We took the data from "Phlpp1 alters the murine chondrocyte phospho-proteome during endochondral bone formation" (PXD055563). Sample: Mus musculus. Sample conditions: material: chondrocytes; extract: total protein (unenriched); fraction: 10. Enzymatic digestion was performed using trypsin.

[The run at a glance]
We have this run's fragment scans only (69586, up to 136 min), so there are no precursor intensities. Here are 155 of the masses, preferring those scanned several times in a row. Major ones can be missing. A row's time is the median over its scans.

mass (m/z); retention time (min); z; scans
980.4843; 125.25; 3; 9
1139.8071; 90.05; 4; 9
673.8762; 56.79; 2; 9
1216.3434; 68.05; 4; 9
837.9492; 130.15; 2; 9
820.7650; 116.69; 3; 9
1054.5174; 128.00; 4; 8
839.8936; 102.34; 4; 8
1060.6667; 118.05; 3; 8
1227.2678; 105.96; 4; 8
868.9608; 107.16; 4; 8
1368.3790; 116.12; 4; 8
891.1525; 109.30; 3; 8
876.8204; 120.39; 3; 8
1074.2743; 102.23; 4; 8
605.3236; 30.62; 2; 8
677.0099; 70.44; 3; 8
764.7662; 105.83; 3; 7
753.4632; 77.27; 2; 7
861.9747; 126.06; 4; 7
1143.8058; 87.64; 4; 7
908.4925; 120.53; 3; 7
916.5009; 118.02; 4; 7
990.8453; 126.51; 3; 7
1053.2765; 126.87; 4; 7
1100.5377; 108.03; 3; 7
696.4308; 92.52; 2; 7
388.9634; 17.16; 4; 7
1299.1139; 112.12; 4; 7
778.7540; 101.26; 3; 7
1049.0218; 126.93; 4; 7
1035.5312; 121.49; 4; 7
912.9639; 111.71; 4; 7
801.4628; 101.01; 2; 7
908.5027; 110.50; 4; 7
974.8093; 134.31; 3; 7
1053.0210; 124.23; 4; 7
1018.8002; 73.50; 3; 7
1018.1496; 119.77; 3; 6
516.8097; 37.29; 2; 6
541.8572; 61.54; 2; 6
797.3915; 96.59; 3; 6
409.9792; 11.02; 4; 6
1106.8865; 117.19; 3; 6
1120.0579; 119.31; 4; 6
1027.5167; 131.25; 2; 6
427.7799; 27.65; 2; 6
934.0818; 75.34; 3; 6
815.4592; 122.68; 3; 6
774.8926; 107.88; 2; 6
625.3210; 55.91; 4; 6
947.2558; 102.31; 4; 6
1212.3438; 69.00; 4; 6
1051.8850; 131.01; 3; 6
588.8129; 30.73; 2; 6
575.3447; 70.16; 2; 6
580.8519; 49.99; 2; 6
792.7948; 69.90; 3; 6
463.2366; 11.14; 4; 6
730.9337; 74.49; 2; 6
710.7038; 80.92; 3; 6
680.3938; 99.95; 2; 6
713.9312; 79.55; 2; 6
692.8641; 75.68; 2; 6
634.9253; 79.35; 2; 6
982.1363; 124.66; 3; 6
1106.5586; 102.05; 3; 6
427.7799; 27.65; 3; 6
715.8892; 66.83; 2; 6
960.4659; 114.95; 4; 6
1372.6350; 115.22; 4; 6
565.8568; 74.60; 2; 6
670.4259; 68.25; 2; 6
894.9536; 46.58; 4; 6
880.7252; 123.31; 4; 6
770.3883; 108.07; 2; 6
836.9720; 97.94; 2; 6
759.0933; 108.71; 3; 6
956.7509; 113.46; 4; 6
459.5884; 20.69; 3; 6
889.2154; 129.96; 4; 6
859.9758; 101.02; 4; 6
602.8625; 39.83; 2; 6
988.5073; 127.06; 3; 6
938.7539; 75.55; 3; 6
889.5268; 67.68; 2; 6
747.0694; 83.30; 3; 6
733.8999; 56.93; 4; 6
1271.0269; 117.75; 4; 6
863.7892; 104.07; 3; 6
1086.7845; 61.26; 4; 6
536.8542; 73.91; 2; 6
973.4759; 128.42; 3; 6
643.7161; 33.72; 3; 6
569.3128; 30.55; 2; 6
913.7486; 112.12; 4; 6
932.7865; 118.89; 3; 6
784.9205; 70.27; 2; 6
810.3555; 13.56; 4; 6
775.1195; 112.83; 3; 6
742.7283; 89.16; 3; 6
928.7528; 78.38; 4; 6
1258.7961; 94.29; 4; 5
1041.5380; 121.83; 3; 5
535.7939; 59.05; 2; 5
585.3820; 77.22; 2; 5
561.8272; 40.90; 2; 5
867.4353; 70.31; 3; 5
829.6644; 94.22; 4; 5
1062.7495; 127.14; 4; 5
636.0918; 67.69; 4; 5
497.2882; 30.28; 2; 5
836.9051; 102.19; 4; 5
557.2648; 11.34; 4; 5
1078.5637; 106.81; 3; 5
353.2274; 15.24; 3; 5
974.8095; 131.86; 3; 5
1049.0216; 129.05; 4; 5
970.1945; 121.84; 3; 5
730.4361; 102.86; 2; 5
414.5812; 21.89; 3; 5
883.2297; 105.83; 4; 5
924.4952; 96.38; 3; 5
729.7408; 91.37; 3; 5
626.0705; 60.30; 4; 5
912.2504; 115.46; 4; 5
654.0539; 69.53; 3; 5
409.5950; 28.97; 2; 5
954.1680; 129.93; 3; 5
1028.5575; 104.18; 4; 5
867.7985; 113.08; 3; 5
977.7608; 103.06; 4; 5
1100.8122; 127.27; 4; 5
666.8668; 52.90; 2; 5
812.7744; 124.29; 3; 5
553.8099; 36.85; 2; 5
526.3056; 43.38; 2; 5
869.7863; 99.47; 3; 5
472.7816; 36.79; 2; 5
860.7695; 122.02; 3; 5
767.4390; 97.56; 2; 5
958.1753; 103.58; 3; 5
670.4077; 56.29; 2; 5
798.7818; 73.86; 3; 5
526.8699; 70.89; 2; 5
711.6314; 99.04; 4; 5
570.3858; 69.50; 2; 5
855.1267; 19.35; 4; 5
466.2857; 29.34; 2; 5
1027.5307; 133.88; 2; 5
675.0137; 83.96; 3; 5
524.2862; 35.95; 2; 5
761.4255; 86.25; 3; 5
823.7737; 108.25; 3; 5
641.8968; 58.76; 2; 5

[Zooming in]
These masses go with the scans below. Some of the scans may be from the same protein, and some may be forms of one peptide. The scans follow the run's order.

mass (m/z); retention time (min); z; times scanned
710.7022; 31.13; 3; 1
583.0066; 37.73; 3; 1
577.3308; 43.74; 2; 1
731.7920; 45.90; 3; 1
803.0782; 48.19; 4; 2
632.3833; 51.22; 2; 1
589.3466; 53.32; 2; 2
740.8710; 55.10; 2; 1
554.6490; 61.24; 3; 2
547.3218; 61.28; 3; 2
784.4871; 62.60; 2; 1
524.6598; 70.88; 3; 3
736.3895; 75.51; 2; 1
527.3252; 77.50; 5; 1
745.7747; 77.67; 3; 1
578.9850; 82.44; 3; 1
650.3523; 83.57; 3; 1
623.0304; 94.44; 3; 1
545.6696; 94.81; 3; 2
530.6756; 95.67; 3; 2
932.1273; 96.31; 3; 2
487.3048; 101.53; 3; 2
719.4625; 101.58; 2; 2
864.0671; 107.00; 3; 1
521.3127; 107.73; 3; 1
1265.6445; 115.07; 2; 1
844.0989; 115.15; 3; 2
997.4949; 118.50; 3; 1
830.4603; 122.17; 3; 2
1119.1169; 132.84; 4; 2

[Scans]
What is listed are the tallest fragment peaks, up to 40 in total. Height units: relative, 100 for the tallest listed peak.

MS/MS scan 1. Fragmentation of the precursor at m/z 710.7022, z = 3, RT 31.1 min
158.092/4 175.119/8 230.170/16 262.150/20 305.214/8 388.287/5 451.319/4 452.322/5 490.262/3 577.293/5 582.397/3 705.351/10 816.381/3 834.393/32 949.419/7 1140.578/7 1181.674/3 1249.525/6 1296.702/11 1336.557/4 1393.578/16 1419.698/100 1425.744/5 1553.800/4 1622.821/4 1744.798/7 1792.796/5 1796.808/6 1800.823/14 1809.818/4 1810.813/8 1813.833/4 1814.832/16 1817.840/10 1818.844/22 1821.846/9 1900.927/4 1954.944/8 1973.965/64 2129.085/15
Ions assigned: y1+ 175.119; y2+ 262.150; y4+ 490.262; y5+ 577.293; y6+ 705.351; y7+ 834.393; y8+ 949.419; y12+ 1249.525; y13+ 1336.557; y14+ 1393.578; b7+ 1181.674; b8+ 1296.702; b9+ 1425.744; b10+ 1553.800; y1-NH3+ 158.092; y7-H2O+ 816.381; b11-H2O+ 1622.821; intact tag 305.214
Proposed sequence: [+304.2071]-K[+304.2071]GSGGGEDEQSVESR (0.99)

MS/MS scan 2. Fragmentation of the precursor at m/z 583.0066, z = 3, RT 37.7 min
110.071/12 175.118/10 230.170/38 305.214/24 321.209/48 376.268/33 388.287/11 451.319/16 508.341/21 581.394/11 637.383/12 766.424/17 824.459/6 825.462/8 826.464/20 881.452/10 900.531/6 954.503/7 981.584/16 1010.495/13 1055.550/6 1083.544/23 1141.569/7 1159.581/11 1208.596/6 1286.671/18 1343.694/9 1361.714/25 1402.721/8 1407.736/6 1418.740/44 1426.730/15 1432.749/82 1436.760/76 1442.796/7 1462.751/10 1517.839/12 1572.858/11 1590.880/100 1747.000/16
Ions assigned: y1+ 451.319; y2+ 508.341; y3+ 637.383; y4+ 766.424; y5+ 881.452; y6+ 1010.495; b3+ 981.584; parent+ 1747.000; intact tag 305.214
Proposed sequence: [+304.2071]-K[+304.2071]EDEEGK[+304.2071] (0.90)

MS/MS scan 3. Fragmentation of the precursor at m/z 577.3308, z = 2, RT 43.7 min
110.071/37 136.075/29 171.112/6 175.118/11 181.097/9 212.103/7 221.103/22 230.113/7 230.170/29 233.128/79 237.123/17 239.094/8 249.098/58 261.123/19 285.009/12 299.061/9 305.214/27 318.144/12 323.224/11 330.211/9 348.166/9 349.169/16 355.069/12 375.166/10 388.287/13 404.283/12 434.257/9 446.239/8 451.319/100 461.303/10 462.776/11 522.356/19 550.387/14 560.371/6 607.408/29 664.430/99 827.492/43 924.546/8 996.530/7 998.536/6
Ions assigned: y1+ 451.319; y2+ 550.387; y3+ 607.408; y4+ 664.430; y5+ 827.492; y6+ 924.546; y6++ 462.776; b3+ 230.113; b3-H2O+ 212.103; internal PY-CO 233.128; internal PY 261.123; internal PYG 318.144; internal PYGG 375.166; imm. Y 136.075; intact tag 305.214
Proposed sequence: GATPYGGVK[+304.2071] (0.99)

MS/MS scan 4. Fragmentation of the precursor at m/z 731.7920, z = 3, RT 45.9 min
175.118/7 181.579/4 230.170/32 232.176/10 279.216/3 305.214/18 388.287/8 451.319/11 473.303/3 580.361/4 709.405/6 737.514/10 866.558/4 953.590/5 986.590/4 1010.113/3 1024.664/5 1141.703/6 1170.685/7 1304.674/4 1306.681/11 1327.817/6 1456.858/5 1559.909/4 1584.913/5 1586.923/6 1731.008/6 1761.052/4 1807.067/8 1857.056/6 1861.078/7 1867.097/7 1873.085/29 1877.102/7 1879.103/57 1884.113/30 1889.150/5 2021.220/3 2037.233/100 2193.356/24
Ions assigned: y1+ 451.319; y2+ 580.361; y3+ 709.405; y4+ 1141.703; y6+ 1327.817; y7+ 1456.858; b1+ 737.514; b2+ 866.558; b3+ 953.590; parent+ 2193.356; intact tag 305.214
Proposed sequence: [+304.2071]-K[+304.2071]ESVK[+304.2071]EEK[+304.2071] (0.90)

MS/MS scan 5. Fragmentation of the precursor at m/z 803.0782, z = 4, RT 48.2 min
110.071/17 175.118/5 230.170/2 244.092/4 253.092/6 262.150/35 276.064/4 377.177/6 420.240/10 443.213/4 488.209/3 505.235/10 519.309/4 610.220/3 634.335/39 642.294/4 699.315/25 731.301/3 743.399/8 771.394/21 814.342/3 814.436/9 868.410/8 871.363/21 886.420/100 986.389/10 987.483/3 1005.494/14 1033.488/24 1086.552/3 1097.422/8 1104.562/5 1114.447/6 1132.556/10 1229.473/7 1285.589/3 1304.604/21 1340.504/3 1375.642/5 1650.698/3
Ions assigned: y1+ 175.118; y2+ 262.150; y3+ 377.177; y4+ 505.235; y5+ 642.294; y6+ 699.315; y7+ 814.342; y8+ 871.363; y9+ 986.389; y10+ 1114.447; y11+ 1229.473; b1+ 420.240; b2+ 519.309; b3+ 634.335; b4+ 771.394; b5+ 886.420; b6+ 1033.488; b7+ 1132.556; b9+ 1304.604; b10+ 1375.642; b12+ 1650.698; y4-NH3+ 488.209; y10-NH3+ 1097.422; y12-NH3+ 1340.504; b5-H2O+ 868.410; a4+ 743.399; a6+ 1005.494; a7+ 1104.562; internal DQ 244.092; internal DH 253.092; internal C[+57.0215]D 276.064; imm. H 110.071
Proposed sequence: [+304.2071]-DVDHDFVGDAC[+57.0215]DSDQDQDGDGHQDSR (0.99)

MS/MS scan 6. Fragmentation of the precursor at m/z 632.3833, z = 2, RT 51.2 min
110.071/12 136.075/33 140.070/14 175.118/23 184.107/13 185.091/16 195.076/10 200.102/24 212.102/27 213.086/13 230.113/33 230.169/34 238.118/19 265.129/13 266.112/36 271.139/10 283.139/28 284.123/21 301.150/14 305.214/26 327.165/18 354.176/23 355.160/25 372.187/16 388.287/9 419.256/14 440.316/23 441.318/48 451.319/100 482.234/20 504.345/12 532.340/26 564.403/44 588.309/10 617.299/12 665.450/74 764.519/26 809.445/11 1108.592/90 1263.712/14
Ions assigned: y1+ 451.319; y2+ 564.403; y3+ 665.450; y4+ 764.519; b2+ 230.113; b3+ 301.150; b4+ 372.187; b2-H2O+ 212.102; b2-NH3+ 213.086; b3-H2O+ 283.139; b3-NH3+ 284.123; b4-H2O+ 354.176; b4-NH3+ 355.160; b5-H2O+ 482.234; internal AQ 200.102; internal AAQ 271.139; intact tag 305.214
Proposed sequence: QTAAQVTLK[+304.2071] (0.99)

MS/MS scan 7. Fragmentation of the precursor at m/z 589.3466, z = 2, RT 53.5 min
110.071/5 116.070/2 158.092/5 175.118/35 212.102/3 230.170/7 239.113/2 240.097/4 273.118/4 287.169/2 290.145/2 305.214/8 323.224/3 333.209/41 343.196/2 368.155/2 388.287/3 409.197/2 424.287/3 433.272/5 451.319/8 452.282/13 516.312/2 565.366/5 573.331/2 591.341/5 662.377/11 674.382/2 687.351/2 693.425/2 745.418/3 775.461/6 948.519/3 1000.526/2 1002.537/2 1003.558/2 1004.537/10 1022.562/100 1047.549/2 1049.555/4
Ions assigned: y1+ 175.118; y2+ 290.145; y4+ 516.312; y6+ 674.382; y7+ 745.418; b1+ 433.272; b3+ 591.341; b4+ 662.377; b5+ 775.461; y1-NH3+ 158.092; y2-NH3+ 273.118; b3-H2O+ 573.331; internal ASAL 343.196; intact tag 305.214
Proposed sequence: [+304.2071]-QASALIDR (0.99)

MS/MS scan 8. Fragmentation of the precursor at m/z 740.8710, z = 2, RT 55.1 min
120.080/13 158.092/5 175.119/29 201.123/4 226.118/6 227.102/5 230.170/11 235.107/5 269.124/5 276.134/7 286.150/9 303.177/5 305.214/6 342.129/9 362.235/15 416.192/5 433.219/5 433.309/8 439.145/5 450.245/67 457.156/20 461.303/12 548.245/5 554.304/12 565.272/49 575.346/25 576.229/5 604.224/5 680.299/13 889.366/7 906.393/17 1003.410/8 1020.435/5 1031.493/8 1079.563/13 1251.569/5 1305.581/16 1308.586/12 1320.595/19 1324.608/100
Ions assigned: y1+ 175.119; y2+ 303.177; y3+ 450.245; y4+ 565.272; y5+ 680.299; y7+ 906.393; y8+ 1020.435; b1+ 362.235; b2+ 461.303; b3+ 575.346; b7+ 1031.493; y1-NH3+ 158.092; y2-NH3+ 286.150; y3-NH3+ 433.219; y4-NH3+ 548.245; y7-NH3+ 889.366; y8-NH3+ 1003.410; a2+ 433.309; internal PE 227.102; internal FQ 276.134; internal PED 342.129; internal PEDD 457.156; internal PEDDF 604.224; imm. F 120.080; intact tag 305.214
Proposed sequence: [+304.2071]-GVNPEDDFQR (0.99)

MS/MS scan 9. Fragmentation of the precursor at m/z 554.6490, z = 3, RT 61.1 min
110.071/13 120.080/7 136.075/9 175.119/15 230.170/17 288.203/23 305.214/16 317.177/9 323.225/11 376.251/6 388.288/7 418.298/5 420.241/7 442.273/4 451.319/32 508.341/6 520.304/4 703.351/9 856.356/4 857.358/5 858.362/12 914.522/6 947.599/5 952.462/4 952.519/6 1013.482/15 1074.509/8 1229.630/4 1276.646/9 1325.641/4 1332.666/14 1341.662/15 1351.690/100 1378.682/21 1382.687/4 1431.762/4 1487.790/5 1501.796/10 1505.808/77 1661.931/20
Ions assigned: y1+ 451.319; y6+ 914.522; b1+ 376.251; b3+ 520.304; b8+ 1013.482; parent+ 1661.931; intact tag 305.214
Proposed sequence: [+304.2071]-ASGVEGADVVK[+304.2071] with a sodium ion in place of a proton (+21.982 Da) (unlocalised) (0.40); or another sequence or form (0.60)

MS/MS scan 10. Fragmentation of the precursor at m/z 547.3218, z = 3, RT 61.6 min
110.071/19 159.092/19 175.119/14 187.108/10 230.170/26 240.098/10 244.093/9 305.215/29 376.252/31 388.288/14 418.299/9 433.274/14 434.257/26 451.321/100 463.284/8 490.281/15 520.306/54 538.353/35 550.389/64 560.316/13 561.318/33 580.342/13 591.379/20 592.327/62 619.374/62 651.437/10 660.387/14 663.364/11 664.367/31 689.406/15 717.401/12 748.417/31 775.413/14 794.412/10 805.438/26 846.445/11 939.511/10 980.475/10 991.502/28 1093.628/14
Ions assigned: y1+ 451.321; y2+ 550.389; b1+ 376.252; b2+ 463.284; b3+ 520.306; b4+ 619.374; b5+ 748.417; b6+ 805.438; b8+ 991.502; y9-H2O++ 580.342; a4+ 591.379; internal GAD 244.093; intact tag 305.215
Proposed sequence: [+304.2071]-ASGVEGADVVK[+304.2071] (0.99)

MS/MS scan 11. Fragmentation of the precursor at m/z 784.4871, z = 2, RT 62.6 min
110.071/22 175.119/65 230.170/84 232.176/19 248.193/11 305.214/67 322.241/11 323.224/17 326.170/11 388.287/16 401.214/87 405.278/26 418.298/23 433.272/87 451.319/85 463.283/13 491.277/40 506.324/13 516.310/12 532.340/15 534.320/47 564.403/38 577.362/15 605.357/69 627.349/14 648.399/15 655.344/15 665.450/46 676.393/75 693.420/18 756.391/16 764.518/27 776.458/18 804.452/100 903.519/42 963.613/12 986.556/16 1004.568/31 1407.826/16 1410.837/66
Against scan 6, this peptide measures about 304.21 Da heavier. Shared peaks include that scan's y1+, y2+, y3+ and y4+. Moved by the same mass: scan 6's b2+ to 534.320, b3+ to 605.357, b4+ to 676.393.
Ions assigned: y1+ 451.319; y2+ 564.403; y3+ 665.450; y4+ 764.518; y6+ 963.613; b1+ 433.272; b2+ 534.320; b3+ 605.357; b4+ 676.393; b5+ 804.452; b6+ 903.519; b7+ 1004.568; b2-H2O+ 516.310; b7-H2O+ 986.556; a1+ 405.278; a2+ 506.324; a3+ 577.362; a4+ 648.399; a5+ 776.458; intact tag 305.214
Proposed sequence: [+304.2071]-QTAAQVTLK[+304.2071] (0.99)

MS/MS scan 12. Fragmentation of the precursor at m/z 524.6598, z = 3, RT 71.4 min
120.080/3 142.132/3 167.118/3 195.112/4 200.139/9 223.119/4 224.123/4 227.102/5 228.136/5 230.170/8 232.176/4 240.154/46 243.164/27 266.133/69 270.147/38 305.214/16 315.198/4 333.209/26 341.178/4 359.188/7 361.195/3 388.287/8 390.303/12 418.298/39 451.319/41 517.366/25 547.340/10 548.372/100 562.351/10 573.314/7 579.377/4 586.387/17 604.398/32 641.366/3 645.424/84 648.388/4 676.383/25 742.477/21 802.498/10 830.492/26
Ions assigned: y1+ 451.319; y2+ 548.372; y3+ 645.424; y4+ 742.477; b1+ 418.298; b2+ 517.366; b3+ 604.398; b5+ 830.492; b3-H2O+ 586.387; a1+ 390.303; a5+ 802.498; internal PP-CO 167.118; internal PP 195.112; internal PE 227.102; intact tag 305.214
Proposed sequence: [+304.2071]-LVSPEPPPK[+304.2071] (0.99)

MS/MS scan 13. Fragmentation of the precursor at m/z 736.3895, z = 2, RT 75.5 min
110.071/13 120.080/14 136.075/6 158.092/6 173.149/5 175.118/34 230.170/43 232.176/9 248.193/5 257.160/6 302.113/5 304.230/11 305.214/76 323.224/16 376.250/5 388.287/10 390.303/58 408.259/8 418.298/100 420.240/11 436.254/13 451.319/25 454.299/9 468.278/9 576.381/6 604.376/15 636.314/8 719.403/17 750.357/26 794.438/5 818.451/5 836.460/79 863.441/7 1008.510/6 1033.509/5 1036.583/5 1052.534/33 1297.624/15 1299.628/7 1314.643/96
Ions assigned: y1+ 175.118; y8+ 836.460; y10+ 1052.534; b1+ 420.240; b3+ 636.314; b5+ 750.357; b6+ 863.441; y1-NH3+ 158.092; y2-NH3+ 257.160; y8-H2O+ 818.451; b8-H2O+ 1033.509; imm. F 120.080; intact tag 305.214
Proposed sequence: [+304.2071]-DTDGGITSFVR (0.99)

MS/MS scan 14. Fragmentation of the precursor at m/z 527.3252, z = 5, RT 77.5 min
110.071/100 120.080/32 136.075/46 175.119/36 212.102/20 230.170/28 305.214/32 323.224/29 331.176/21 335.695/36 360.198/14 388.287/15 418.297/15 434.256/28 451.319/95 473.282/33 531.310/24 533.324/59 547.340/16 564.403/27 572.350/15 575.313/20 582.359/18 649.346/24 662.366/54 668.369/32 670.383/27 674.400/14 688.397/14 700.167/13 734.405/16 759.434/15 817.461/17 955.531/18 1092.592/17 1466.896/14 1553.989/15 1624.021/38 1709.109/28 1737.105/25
Ions assigned: y1+ 451.319; b1+ 418.297; b2+ 533.324; b3+ 662.366; imm. F 120.080; intact tag 305.214
Proposed sequence: [+304.2071]-IDEAVLITWTK[+304.2071]RFK[+304.2071] (0.50); or another sequence or form (0.50)

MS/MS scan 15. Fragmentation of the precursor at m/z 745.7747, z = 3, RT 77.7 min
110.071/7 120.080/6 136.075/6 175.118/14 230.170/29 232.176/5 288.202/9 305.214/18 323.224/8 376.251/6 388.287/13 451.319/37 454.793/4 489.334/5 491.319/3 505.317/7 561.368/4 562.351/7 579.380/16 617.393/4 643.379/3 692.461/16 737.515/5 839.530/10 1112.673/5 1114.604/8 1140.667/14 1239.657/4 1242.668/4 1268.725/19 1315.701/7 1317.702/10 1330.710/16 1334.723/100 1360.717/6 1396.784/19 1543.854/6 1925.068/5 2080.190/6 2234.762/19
Ions assigned: y1+ 451.319; y2+ 579.380; y3+ 692.461; y4+ 839.530; b1+ 737.515; b3++ 454.793; b4++ 505.317; b5+ 1140.667; b6+ 1268.725; b7+ 1396.784; b8+ 1543.854; y2-H2O+ 561.368; y2-NH3+ 562.351; a5+ 1112.673; imm. F 120.080; intact tag 305.214
Proposed sequence: [+304.2071]-K[+304.2071]GNTMQQFLQK[+304.2071] (0.99)

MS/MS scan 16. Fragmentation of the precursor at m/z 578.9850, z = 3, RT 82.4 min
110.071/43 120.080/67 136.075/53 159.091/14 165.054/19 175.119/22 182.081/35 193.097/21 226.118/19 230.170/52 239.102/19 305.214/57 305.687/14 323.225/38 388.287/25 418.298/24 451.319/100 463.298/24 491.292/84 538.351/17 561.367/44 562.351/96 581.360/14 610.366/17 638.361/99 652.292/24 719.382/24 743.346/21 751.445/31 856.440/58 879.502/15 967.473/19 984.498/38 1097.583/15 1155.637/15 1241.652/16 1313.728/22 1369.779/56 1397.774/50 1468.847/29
Ions assigned: y1+ 182.081; y2+ 239.102; y6+ 719.382; y7+ 856.440; y8+ 984.498; y9+ 1097.583; b1+ 491.292; b2+ 638.361; b3+ 751.445; b4+ 879.502; b8+ 1397.774; y8-NH3+ 967.473; b6-NH3+ 1155.637; a1+ 463.298; a2+ 610.366; a8+ 1369.779; internal PQ 226.118; imm. H 110.071; imm. F 120.080; imm. Y 136.075; imm. W 159.091; intact tag 305.214
Proposed sequence: [+304.2071]-WFLQHRPQVGY (0.99)

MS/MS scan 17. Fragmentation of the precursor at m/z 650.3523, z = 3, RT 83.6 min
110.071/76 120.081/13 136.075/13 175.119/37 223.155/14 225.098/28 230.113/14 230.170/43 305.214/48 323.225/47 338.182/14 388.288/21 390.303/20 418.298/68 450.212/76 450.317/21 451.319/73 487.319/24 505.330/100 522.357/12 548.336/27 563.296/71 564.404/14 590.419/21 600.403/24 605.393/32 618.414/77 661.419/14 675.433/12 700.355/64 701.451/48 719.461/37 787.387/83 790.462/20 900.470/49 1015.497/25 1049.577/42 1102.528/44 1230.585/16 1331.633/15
Ions assigned: y1+ 175.119; y4+ 450.212; y5+ 563.296; y6+ 700.355; y7+ 787.387; y8+ 900.470; y9+ 1015.497; y10+ 1102.528; y11+ 1230.585; y12+ 1331.633; b1+ 418.298; b2+ 505.330; b3+ 618.414; b4+ 719.461; b7+ 1049.577; b2-H2O+ 487.319; b3-H2O+ 600.403; b4-H2O+ 701.451; a1+ 390.303; a3+ 590.419; internal SH 225.098; internal TQ 230.113; internal ISH 338.182; imm. H 110.071; intact tag 305.214
Proposed sequence: [+304.2071]-LSLTQSDISHIGSMR (0.99)

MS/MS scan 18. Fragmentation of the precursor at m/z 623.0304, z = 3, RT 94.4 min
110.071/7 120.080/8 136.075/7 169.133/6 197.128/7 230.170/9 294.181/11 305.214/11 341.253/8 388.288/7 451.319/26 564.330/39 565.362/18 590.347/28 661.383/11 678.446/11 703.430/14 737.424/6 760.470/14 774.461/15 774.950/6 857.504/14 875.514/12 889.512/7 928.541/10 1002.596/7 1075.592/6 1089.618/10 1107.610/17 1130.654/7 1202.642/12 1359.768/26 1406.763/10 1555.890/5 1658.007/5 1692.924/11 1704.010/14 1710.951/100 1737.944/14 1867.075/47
Ions assigned: y6+ 760.470; y7+ 889.512; y8+ 1002.596; y9+ 1130.654; y11+ 1406.763; b3+ 737.424; b6+ 1107.610; b8-NH3+ 1359.768; b10-NH3+ 1555.890; parent+ 1867.075; imm. F 120.080; imm. Y 136.075; intact tag 305.214
Proposed sequence: [+304.2071]-RFEQLELRPVLY (0.90)

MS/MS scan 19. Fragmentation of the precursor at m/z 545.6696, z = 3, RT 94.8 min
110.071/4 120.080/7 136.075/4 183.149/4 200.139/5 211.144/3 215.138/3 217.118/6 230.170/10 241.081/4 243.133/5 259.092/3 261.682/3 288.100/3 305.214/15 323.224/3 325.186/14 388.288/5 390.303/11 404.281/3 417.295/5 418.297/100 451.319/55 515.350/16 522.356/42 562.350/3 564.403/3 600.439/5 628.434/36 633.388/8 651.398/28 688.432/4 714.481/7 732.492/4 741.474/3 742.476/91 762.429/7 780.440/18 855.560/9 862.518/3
Ions assigned: y1+ 451.319; y2+ 522.356; y2++ 261.682; y3+ 651.398; y4+ 780.440; b1+ 418.297; b2+ 515.350; b3+ 628.434; b4+ 742.476; b5+ 855.560; y3-H2O+ 633.388; y4-H2O+ 762.429; a1+ 390.303; a3+ 600.439; a4+ 714.481; internal PL-CO 183.149; internal PL 211.144; internal IE-CO 215.138; internal EE-H2O 241.081; internal IE 243.133; internal EE 259.092; internal PLN 325.186; intact tag 305.214
Proposed sequence: [+304.2071]-LPLNIEEAK[+304.2071] (0.99)

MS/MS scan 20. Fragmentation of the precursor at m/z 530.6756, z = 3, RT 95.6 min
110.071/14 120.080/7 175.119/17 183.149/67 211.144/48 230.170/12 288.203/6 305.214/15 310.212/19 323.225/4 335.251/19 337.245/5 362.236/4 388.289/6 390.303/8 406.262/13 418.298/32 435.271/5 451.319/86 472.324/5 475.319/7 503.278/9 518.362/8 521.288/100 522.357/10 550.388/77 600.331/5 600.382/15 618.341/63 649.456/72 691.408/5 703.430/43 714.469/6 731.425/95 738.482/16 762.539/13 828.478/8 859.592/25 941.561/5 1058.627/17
Ions assigned: y1+ 451.319; y2+ 550.388; y3+ 649.456; y4+ 762.539; y5+ 859.592; b1+ 406.262; b2+ 521.288; b3+ 618.341; b4+ 731.425; b5+ 828.478; b6+ 941.561; b2-H2O+ 503.278; b3-H2O+ 600.331; a4+ 703.430; internal PI-CO 183.149; internal PI 211.144; internal PIV 310.212; intact tag 305.214
Proposed sequence: [+304.2071]-TDPIPIVVK[+304.2071] (0.99)

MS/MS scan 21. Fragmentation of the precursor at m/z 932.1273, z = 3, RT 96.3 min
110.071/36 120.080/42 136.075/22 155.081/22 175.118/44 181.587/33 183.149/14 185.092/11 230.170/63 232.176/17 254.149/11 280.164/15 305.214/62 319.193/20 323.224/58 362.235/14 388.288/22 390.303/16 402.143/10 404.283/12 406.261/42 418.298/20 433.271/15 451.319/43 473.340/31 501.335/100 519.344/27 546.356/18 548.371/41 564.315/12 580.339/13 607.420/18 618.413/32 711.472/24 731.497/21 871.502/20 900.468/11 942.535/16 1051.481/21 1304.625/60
Ions assigned: y1+ 175.118; y10+ 1051.481; y13+ 1304.625; b2+ 501.335; b4+ 711.472; b5+ 871.502; b6+ 942.535; a2+ 473.340; internal PGV 254.149; internal PGSC[+57.0215] 402.143; imm. F 120.080; intact tag 305.214
Proposed sequence: [+304.2071]-PVPLC[+57.0215]APGSC[+57.0215]FPGVVC[+57.0215]SETATGAR (0.90)

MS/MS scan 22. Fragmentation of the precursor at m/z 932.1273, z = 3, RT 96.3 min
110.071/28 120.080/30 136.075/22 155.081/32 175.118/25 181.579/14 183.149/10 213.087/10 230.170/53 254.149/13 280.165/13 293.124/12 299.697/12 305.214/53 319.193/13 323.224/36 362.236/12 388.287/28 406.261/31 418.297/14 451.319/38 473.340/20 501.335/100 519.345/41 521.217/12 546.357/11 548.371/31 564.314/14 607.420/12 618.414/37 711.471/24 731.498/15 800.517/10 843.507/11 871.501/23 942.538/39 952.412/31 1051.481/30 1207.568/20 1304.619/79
Same precursor as scan 21 and at about the same time. Recurring here: scan 21's b2+, b4+, b5+, b6+, y1+, y10+ and y13+.
Ions assigned: y1+ 175.118; y9+ 952.412; y10+ 1051.481; y12+ 1207.568; y13+ 1304.619; b2+ 501.335; b4+ 711.471; b5+ 871.501; b6+ 942.538; a2+ 473.340; a5+ 843.507; internal PGV 254.149; imm. F 120.080; intact tag 305.214
Proposed sequence: [+304.2071]-PVPLC[+57.0215]APGSC[+57.0215]FPGVVC[+57.0215]SETATGAR (0.90)

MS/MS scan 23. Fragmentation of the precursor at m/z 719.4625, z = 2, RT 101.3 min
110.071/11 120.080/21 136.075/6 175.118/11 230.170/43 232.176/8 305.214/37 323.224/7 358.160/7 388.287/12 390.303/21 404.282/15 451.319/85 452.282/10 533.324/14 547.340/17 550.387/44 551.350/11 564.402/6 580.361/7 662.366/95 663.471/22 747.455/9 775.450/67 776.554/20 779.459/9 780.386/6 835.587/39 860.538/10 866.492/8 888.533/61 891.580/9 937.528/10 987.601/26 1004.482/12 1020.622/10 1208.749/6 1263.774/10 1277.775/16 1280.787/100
Ions assigned: y1+ 451.319; y2+ 550.387; y3+ 663.471; y4+ 776.554; y5+ 891.580; y6+ 1020.622; b2+ 547.340; b3+ 662.366; b4+ 775.450; b5+ 888.533; b6+ 987.601; a1+ 390.303; a4+ 747.455; a5+ 860.538; internal EDL 358.160; intact tag 305.214
Proposed sequence: [+304.2071]-LEDLIVK[+304.2071] (0.99)

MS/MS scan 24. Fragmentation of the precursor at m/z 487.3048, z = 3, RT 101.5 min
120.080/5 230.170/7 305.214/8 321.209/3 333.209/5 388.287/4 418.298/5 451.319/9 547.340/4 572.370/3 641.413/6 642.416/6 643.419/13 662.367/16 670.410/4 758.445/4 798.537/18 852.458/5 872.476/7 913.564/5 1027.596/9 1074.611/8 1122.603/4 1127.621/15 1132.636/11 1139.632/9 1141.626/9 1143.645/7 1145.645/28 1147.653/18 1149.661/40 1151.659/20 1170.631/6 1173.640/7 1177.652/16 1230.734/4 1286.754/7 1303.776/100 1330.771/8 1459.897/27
Ions assigned: none
Proposed sequence: not identified

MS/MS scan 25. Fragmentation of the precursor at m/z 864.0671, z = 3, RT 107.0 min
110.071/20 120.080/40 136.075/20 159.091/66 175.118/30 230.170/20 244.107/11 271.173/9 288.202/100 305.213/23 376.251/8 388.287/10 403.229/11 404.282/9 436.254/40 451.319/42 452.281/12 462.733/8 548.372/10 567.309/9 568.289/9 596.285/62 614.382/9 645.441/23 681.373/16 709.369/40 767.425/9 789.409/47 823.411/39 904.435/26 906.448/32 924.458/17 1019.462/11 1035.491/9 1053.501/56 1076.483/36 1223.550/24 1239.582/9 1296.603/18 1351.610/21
Ions assigned: y1+ 175.118; y2+ 288.202; y3+ 403.229; y7+ 789.409; y8+ 904.435; y9+ 1019.462; y10+ 1076.483; y11+ 1223.550; y13+ 1351.610; b1+ 436.254; b2+ 596.285; b3+ 709.369; b4+ 823.411; b5+ 924.458; b6+ 1053.501; b7+ 1239.582; b8+ 1296.603; y2-NH3+ 271.173; b5-H2O+ 906.448; b6-H2O+ 1035.491; a2+ 568.289; a3+ 681.373; internal WG 244.107; imm. F 120.080; imm. W 159.091; intact tag 305.213
Proposed sequence: [+304.2071]-MC[+57.0215]INTEWGAFGDDGSLEDIR (0.99)

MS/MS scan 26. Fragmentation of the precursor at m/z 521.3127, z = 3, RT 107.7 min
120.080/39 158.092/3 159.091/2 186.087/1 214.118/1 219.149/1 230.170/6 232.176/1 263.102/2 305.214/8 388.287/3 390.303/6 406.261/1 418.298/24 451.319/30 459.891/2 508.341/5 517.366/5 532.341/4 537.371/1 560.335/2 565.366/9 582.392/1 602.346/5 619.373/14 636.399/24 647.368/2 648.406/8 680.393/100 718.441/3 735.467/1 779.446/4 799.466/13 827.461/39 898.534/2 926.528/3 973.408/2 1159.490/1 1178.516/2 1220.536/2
Ions assigned: y1+ 451.319; y3+ 636.399; y4+ 735.467; b1+ 418.298; b2+ 565.366; b3+ 680.393; b4+ 827.461; b5+ 926.528; y3-NH3+ 619.373; y4-NH3+ 718.441; a1+ 390.303; a2+ 537.371; a4+ 799.466; a5+ 898.534; internal NA-CO 158.092; internal NA 186.087; internal VN 214.118; internal FD 263.102; imm. F 120.080; intact tag 305.214
Proposed sequence: [+304.2071]-LFDFVNAK[+304.2071] (0.99)

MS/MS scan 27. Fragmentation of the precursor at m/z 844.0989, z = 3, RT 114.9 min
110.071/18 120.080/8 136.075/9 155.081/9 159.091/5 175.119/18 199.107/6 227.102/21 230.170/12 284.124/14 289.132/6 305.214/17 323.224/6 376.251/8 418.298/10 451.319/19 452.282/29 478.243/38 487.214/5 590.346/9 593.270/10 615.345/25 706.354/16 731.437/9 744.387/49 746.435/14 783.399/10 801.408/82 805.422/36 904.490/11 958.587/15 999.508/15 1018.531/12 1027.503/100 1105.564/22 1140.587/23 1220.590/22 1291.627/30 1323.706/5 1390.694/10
Ions assigned: y1+ 175.119; y4+ 478.243; y5+ 593.270; y6+ 706.354; y7+ 805.422; y8+ 904.490; y9+ 1018.531; y10+ 1105.564; y11+ 1220.590; y12+ 1291.627; y13+ 1390.694; b1+ 452.282; b2+ 615.345; b3+ 744.387; b4+ 801.408; b6+ 1027.503; b7+ 1140.587; y2-NH3+ 289.132; b4-H2O+ 783.399; a6+ 999.508; internal GP 155.081; internal PE-CO 199.107; internal PE 227.102; internal EGP 284.124; imm. F 120.080; imm. Y 136.075; intact tag 305.214
Proposed sequence: [+304.2071]-FYEGPELVADSNVVLDTAMR (0.99)

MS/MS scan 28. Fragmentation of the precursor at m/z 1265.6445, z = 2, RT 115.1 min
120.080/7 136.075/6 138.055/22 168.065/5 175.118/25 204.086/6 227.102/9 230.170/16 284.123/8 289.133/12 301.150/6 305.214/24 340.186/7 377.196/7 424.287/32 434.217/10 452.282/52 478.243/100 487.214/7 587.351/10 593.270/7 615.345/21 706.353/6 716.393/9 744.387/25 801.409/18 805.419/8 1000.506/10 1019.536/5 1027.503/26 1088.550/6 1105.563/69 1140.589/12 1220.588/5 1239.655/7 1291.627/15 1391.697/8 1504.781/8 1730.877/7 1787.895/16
Same neutral mass as scan 27, at another charge and at about the same time. Shared peaks include that scan's y1+, y4+, y5+, y6+, y7+, y10+, y11+ and y12+.
Ions assigned: y1+ 175.118; y3+ 377.196; y4+ 478.243; y5+ 593.270; y6+ 706.353; y7+ 805.419; y10+ 1105.563; y11+ 1220.588; y12+ 1291.627; b1+ 452.282; b2+ 615.345; b3+ 744.387; b4+ 801.409; b6+ 1027.503; b7+ 1140.589; b8+ 1239.655; y2-NH3+ 289.133; a1+ 424.287; a2+ 587.351; a3+ 716.393; internal PE 227.102; internal EGP 284.123; internal SNV 301.150; internal PEL 340.186; imm. F 120.080; imm. Y 136.075; intact tag 305.214
Proposed sequence: [+304.2071]-FYEGPELVADSNVVLDTAMR (0.99)

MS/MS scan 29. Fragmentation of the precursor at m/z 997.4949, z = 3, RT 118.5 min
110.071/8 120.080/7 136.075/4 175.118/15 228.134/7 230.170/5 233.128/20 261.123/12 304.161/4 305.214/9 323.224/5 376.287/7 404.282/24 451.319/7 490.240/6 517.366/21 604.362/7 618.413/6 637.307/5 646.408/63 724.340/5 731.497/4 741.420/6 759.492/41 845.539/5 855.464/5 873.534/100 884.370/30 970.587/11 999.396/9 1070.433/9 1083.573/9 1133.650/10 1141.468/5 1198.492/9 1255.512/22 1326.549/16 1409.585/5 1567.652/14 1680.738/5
Ions assigned: y1+ 175.118; y2+ 304.161; y3+ 490.240; y4+ 637.307; y5+ 724.340; y6+ 884.370; y7+ 999.396; y8+ 1070.433; y9+ 1141.468; y10+ 1198.492; y11+ 1255.512; y12+ 1326.549; b1+ 404.282; b2+ 517.366; b3+ 646.408; b4+ 759.492; b5+ 873.534; b6+ 970.587; b7+ 1133.650; y13-CH4SO+ 1409.585; y15-CH4SO+ 1567.652; y16-CH4SO+ 1680.738; a1+ 376.287; a3+ 618.413; a4+ 731.497; a5+ 845.539; internal IN 228.134; internal PY-CO 233.128; internal PY 261.123; imm. F 120.080; imm. Y 136.075; intact tag 305.214
Proposed sequence: [+304.2071]-VIEINPYLLGTM[+15.9949]AGGAADC[+57.0215]SFWER (0.99)

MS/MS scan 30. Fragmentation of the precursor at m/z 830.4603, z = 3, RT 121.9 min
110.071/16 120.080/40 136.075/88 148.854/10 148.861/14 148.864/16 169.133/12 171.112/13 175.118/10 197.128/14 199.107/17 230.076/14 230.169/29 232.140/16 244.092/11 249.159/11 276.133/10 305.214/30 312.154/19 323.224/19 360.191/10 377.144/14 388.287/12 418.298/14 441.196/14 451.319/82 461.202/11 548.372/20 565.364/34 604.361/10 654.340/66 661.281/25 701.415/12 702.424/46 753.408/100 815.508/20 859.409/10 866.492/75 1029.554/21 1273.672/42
Ions assigned: y1+ 451.319; b1+ 418.298; b2+ 565.364; b3+ 702.424; b4+ 815.508; b8+ 1273.672; internal DFGG 377.144; imm. H 110.071; imm. F 120.080; imm. Y 136.075; intact tag 305.214
Proposed sequence: [+304.2071]-IFHIVEDDLYIDFGGK[+304.2071] (0.90)

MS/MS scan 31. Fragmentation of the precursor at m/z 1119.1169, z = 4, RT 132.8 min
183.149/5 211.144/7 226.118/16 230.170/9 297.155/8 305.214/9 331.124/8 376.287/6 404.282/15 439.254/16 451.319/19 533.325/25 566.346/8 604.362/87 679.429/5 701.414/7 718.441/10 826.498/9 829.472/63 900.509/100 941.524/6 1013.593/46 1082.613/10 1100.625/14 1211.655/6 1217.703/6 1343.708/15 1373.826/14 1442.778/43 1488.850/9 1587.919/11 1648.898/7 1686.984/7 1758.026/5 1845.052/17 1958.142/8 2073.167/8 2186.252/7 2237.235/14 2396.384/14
Ions assigned: y1+ 451.319; y2+ 566.346; y3+ 679.429; y4+ 826.498; y5+ 941.524; y6+ 1373.826; y7+ 1488.850; y8+ 1587.919; y9+ 1686.984; y10+ 1758.026; y11+ 1845.052; y12+ 1958.142; y13+ 2073.167; y14+ 2186.252; y16+ 2396.384; b1+ 404.282; b2+ 533.325; b3+ 604.362; b4+ 701.414; b5+ 829.472; b6+ 900.509; b7+ 1013.593; b8+ 1100.625; b10+ 1343.708; b11+ 1442.778; b8-H2O+ 1082.613; b9-H2O+ 1211.655; a1+ 376.287; internal PL-CO 183.149; internal PL 211.144; internal PQ 226.118; internal APQ 297.155; internal SEN 331.124; internal PLLD 439.254; intact tag 305.214
Proposed sequence: [+304.2071]-VEAPQALSENVLFGM[+15.9949]GNPLLDISAVVDK[+304.2071]DFLDK[+304.2071] (0.99)

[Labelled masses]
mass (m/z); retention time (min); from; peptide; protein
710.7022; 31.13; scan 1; [+304.2071]-K[+304.2071]GSGGGEDEQSVESR; Gpatch8
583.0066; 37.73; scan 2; [+304.2071]-K[+304.2071]EDEEGK[+304.2071]; Sec62
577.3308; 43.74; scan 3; GATPYGGVK[+304.2071]; Acat1
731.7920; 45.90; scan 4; [+304.2071]-K[+304.2071]ESVK[+304.2071]EEK[+304.2071]; Sec62
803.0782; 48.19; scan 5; [+304.2071]-DVDHDFVGDAC[+57.0215]DSDQDQDGDGHQDSR; Comp
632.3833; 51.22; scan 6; QTAAQVTLK[+304.2071]; Macroh2a2
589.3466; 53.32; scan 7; [+304.2071]-QASALIDR; Epb41l1 (or a close relative)
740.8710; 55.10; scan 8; [+304.2071]-GVNPEDDFQR; Ebna1bp2
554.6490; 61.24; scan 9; [+304.2071]-ASGVEGADVVK[+304.2071] plus a sodium ion in place of a proton (+21.982 Da), site not determined (only a guess); Hk1, if the peptide is right
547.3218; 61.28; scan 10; [+304.2071]-ASGVEGADVVK[+304.2071]; Hk1
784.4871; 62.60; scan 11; [+304.2071]-QTAAQVTLK[+304.2071]; Macroh2a2
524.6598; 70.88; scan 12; [+304.2071]-LVSPEPPPK[+304.2071]; Epb41l1
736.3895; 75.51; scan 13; [+304.2071]-DTDGGITSFVR; Apaf1
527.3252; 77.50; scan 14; [+304.2071]-IDEAVLITWTK[+304.2071]RFK[+304.2071] (uncertain); Hk1, if the peptide is right
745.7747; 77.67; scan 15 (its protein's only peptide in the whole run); [+304.2071]-K[+304.2071]GNTMQQFLQK[+304.2071]; Fam50a (rests on one peptide)
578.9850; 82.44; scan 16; [+304.2071]-WFLQHRPQVGY; Comp (or a close relative)
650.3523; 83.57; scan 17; [+304.2071]-LSLTQSDISHIGSMR; Macroh2a2
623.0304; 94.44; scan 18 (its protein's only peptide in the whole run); [+304.2071]-RFEQLELRPVLY; C4a (rests on one peptide)
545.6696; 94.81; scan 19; [+304.2071]-LPLNIEEAK[+304.2071]; Apaf1
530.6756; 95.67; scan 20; [+304.2071]-TDPIPIVVK[+304.2071]; Gpatch8
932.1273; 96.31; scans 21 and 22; [+304.2071]-PVPLC[+57.0215]APGSC[+57.0215]FPGVVC[+57.0215]SETATGAR; Comp
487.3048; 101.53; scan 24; unlabelled; -
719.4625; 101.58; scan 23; [+304.2071]-LEDLIVK[+304.2071]; Acat1
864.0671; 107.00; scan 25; [+304.2071]-MC[+57.0215]INTEWGAFGDDGSLEDIR; Hk1
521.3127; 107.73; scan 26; [+304.2071]-LFDFVNAK[+304.2071]; Ssrp1
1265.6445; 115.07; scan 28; [+304.2071]-FYEGPELVADSNVVLDTAMR; Comp
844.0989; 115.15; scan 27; [+304.2071]-FYEGPELVADSNVVLDTAMR; Comp
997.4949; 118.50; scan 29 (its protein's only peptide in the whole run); [+304.2071]-VIEINPYLLGTM[+15.9949]AGGAADC[+57.0215]SFWER; Psmb5 (rests on one peptide)
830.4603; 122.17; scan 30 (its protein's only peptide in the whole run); [+304.2071]-IFHIVEDDLYIDFGGK[+304.2071]; Mrps28 (rests on one peptide)
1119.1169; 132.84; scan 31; [+304.2071]-VEAPQALSENVLFGM[+15.9949]GNPLLDISAVVDK[+304.2071]DFLDK[+304.2071]; Adk

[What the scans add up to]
- Scans 1 and 20: 2 peptides of G patch domain-containing protein 8 (Gpatch8, A2A6A1). These scans cover residues 67-75 and 484-498 of its 1505 residues.
- Scans 2 and 4: 2 peptides of Translocation protein SEC62 (Sec62, Q8BU14). These scans cover residues 127-134 and 318-324 of its 398 residues.
- Scans 3 and 23: 2 peptides of Acetyl-CoA acetyltransferase, mitochondrial (Acat1, Q8QZT1). These scans cover residues 163-178 of its 424 residues.
- Scans 5, 16, 21, 22, 27 and 28: 4 peptides of Cartilage oligomeric matrix protein (Comp, Q9R0G6). These scans cover residues 85-108, 418-443, 682-692 and 697-716 of its 755 residues. 1 of the peptides could also come from a close relative.
- Scans 6, 11 and 17: 2 peptides of Core histone macro-H2A.2 (Macroh2a2, Q8CCK0). These scans cover residues 197-211 and 324-332 of its 372 residues.
- Scans 7 and 12: 2 peptides of Erythrocyte membrane protein band 4.1 like 1 (Epb41l1, E9PV14). These scans cover residues 376-384 and 405-412 of its 1556 residues. 1 of the peptides could also come from a close relative.
- Scans 10 and 25: 2 peptides of Hexokinase-1 (Hk1, P17710). These scans cover residues 233-243 and 311-330 of its 974 residues. Scans 9 and 14 may belong here too.
- Scans 13 and 19: 2 peptides of Apoptotic protease-activating factor 1 (Apaf1, O88879). These scans cover residues 101-111 and 216-224 of its 1249 residues.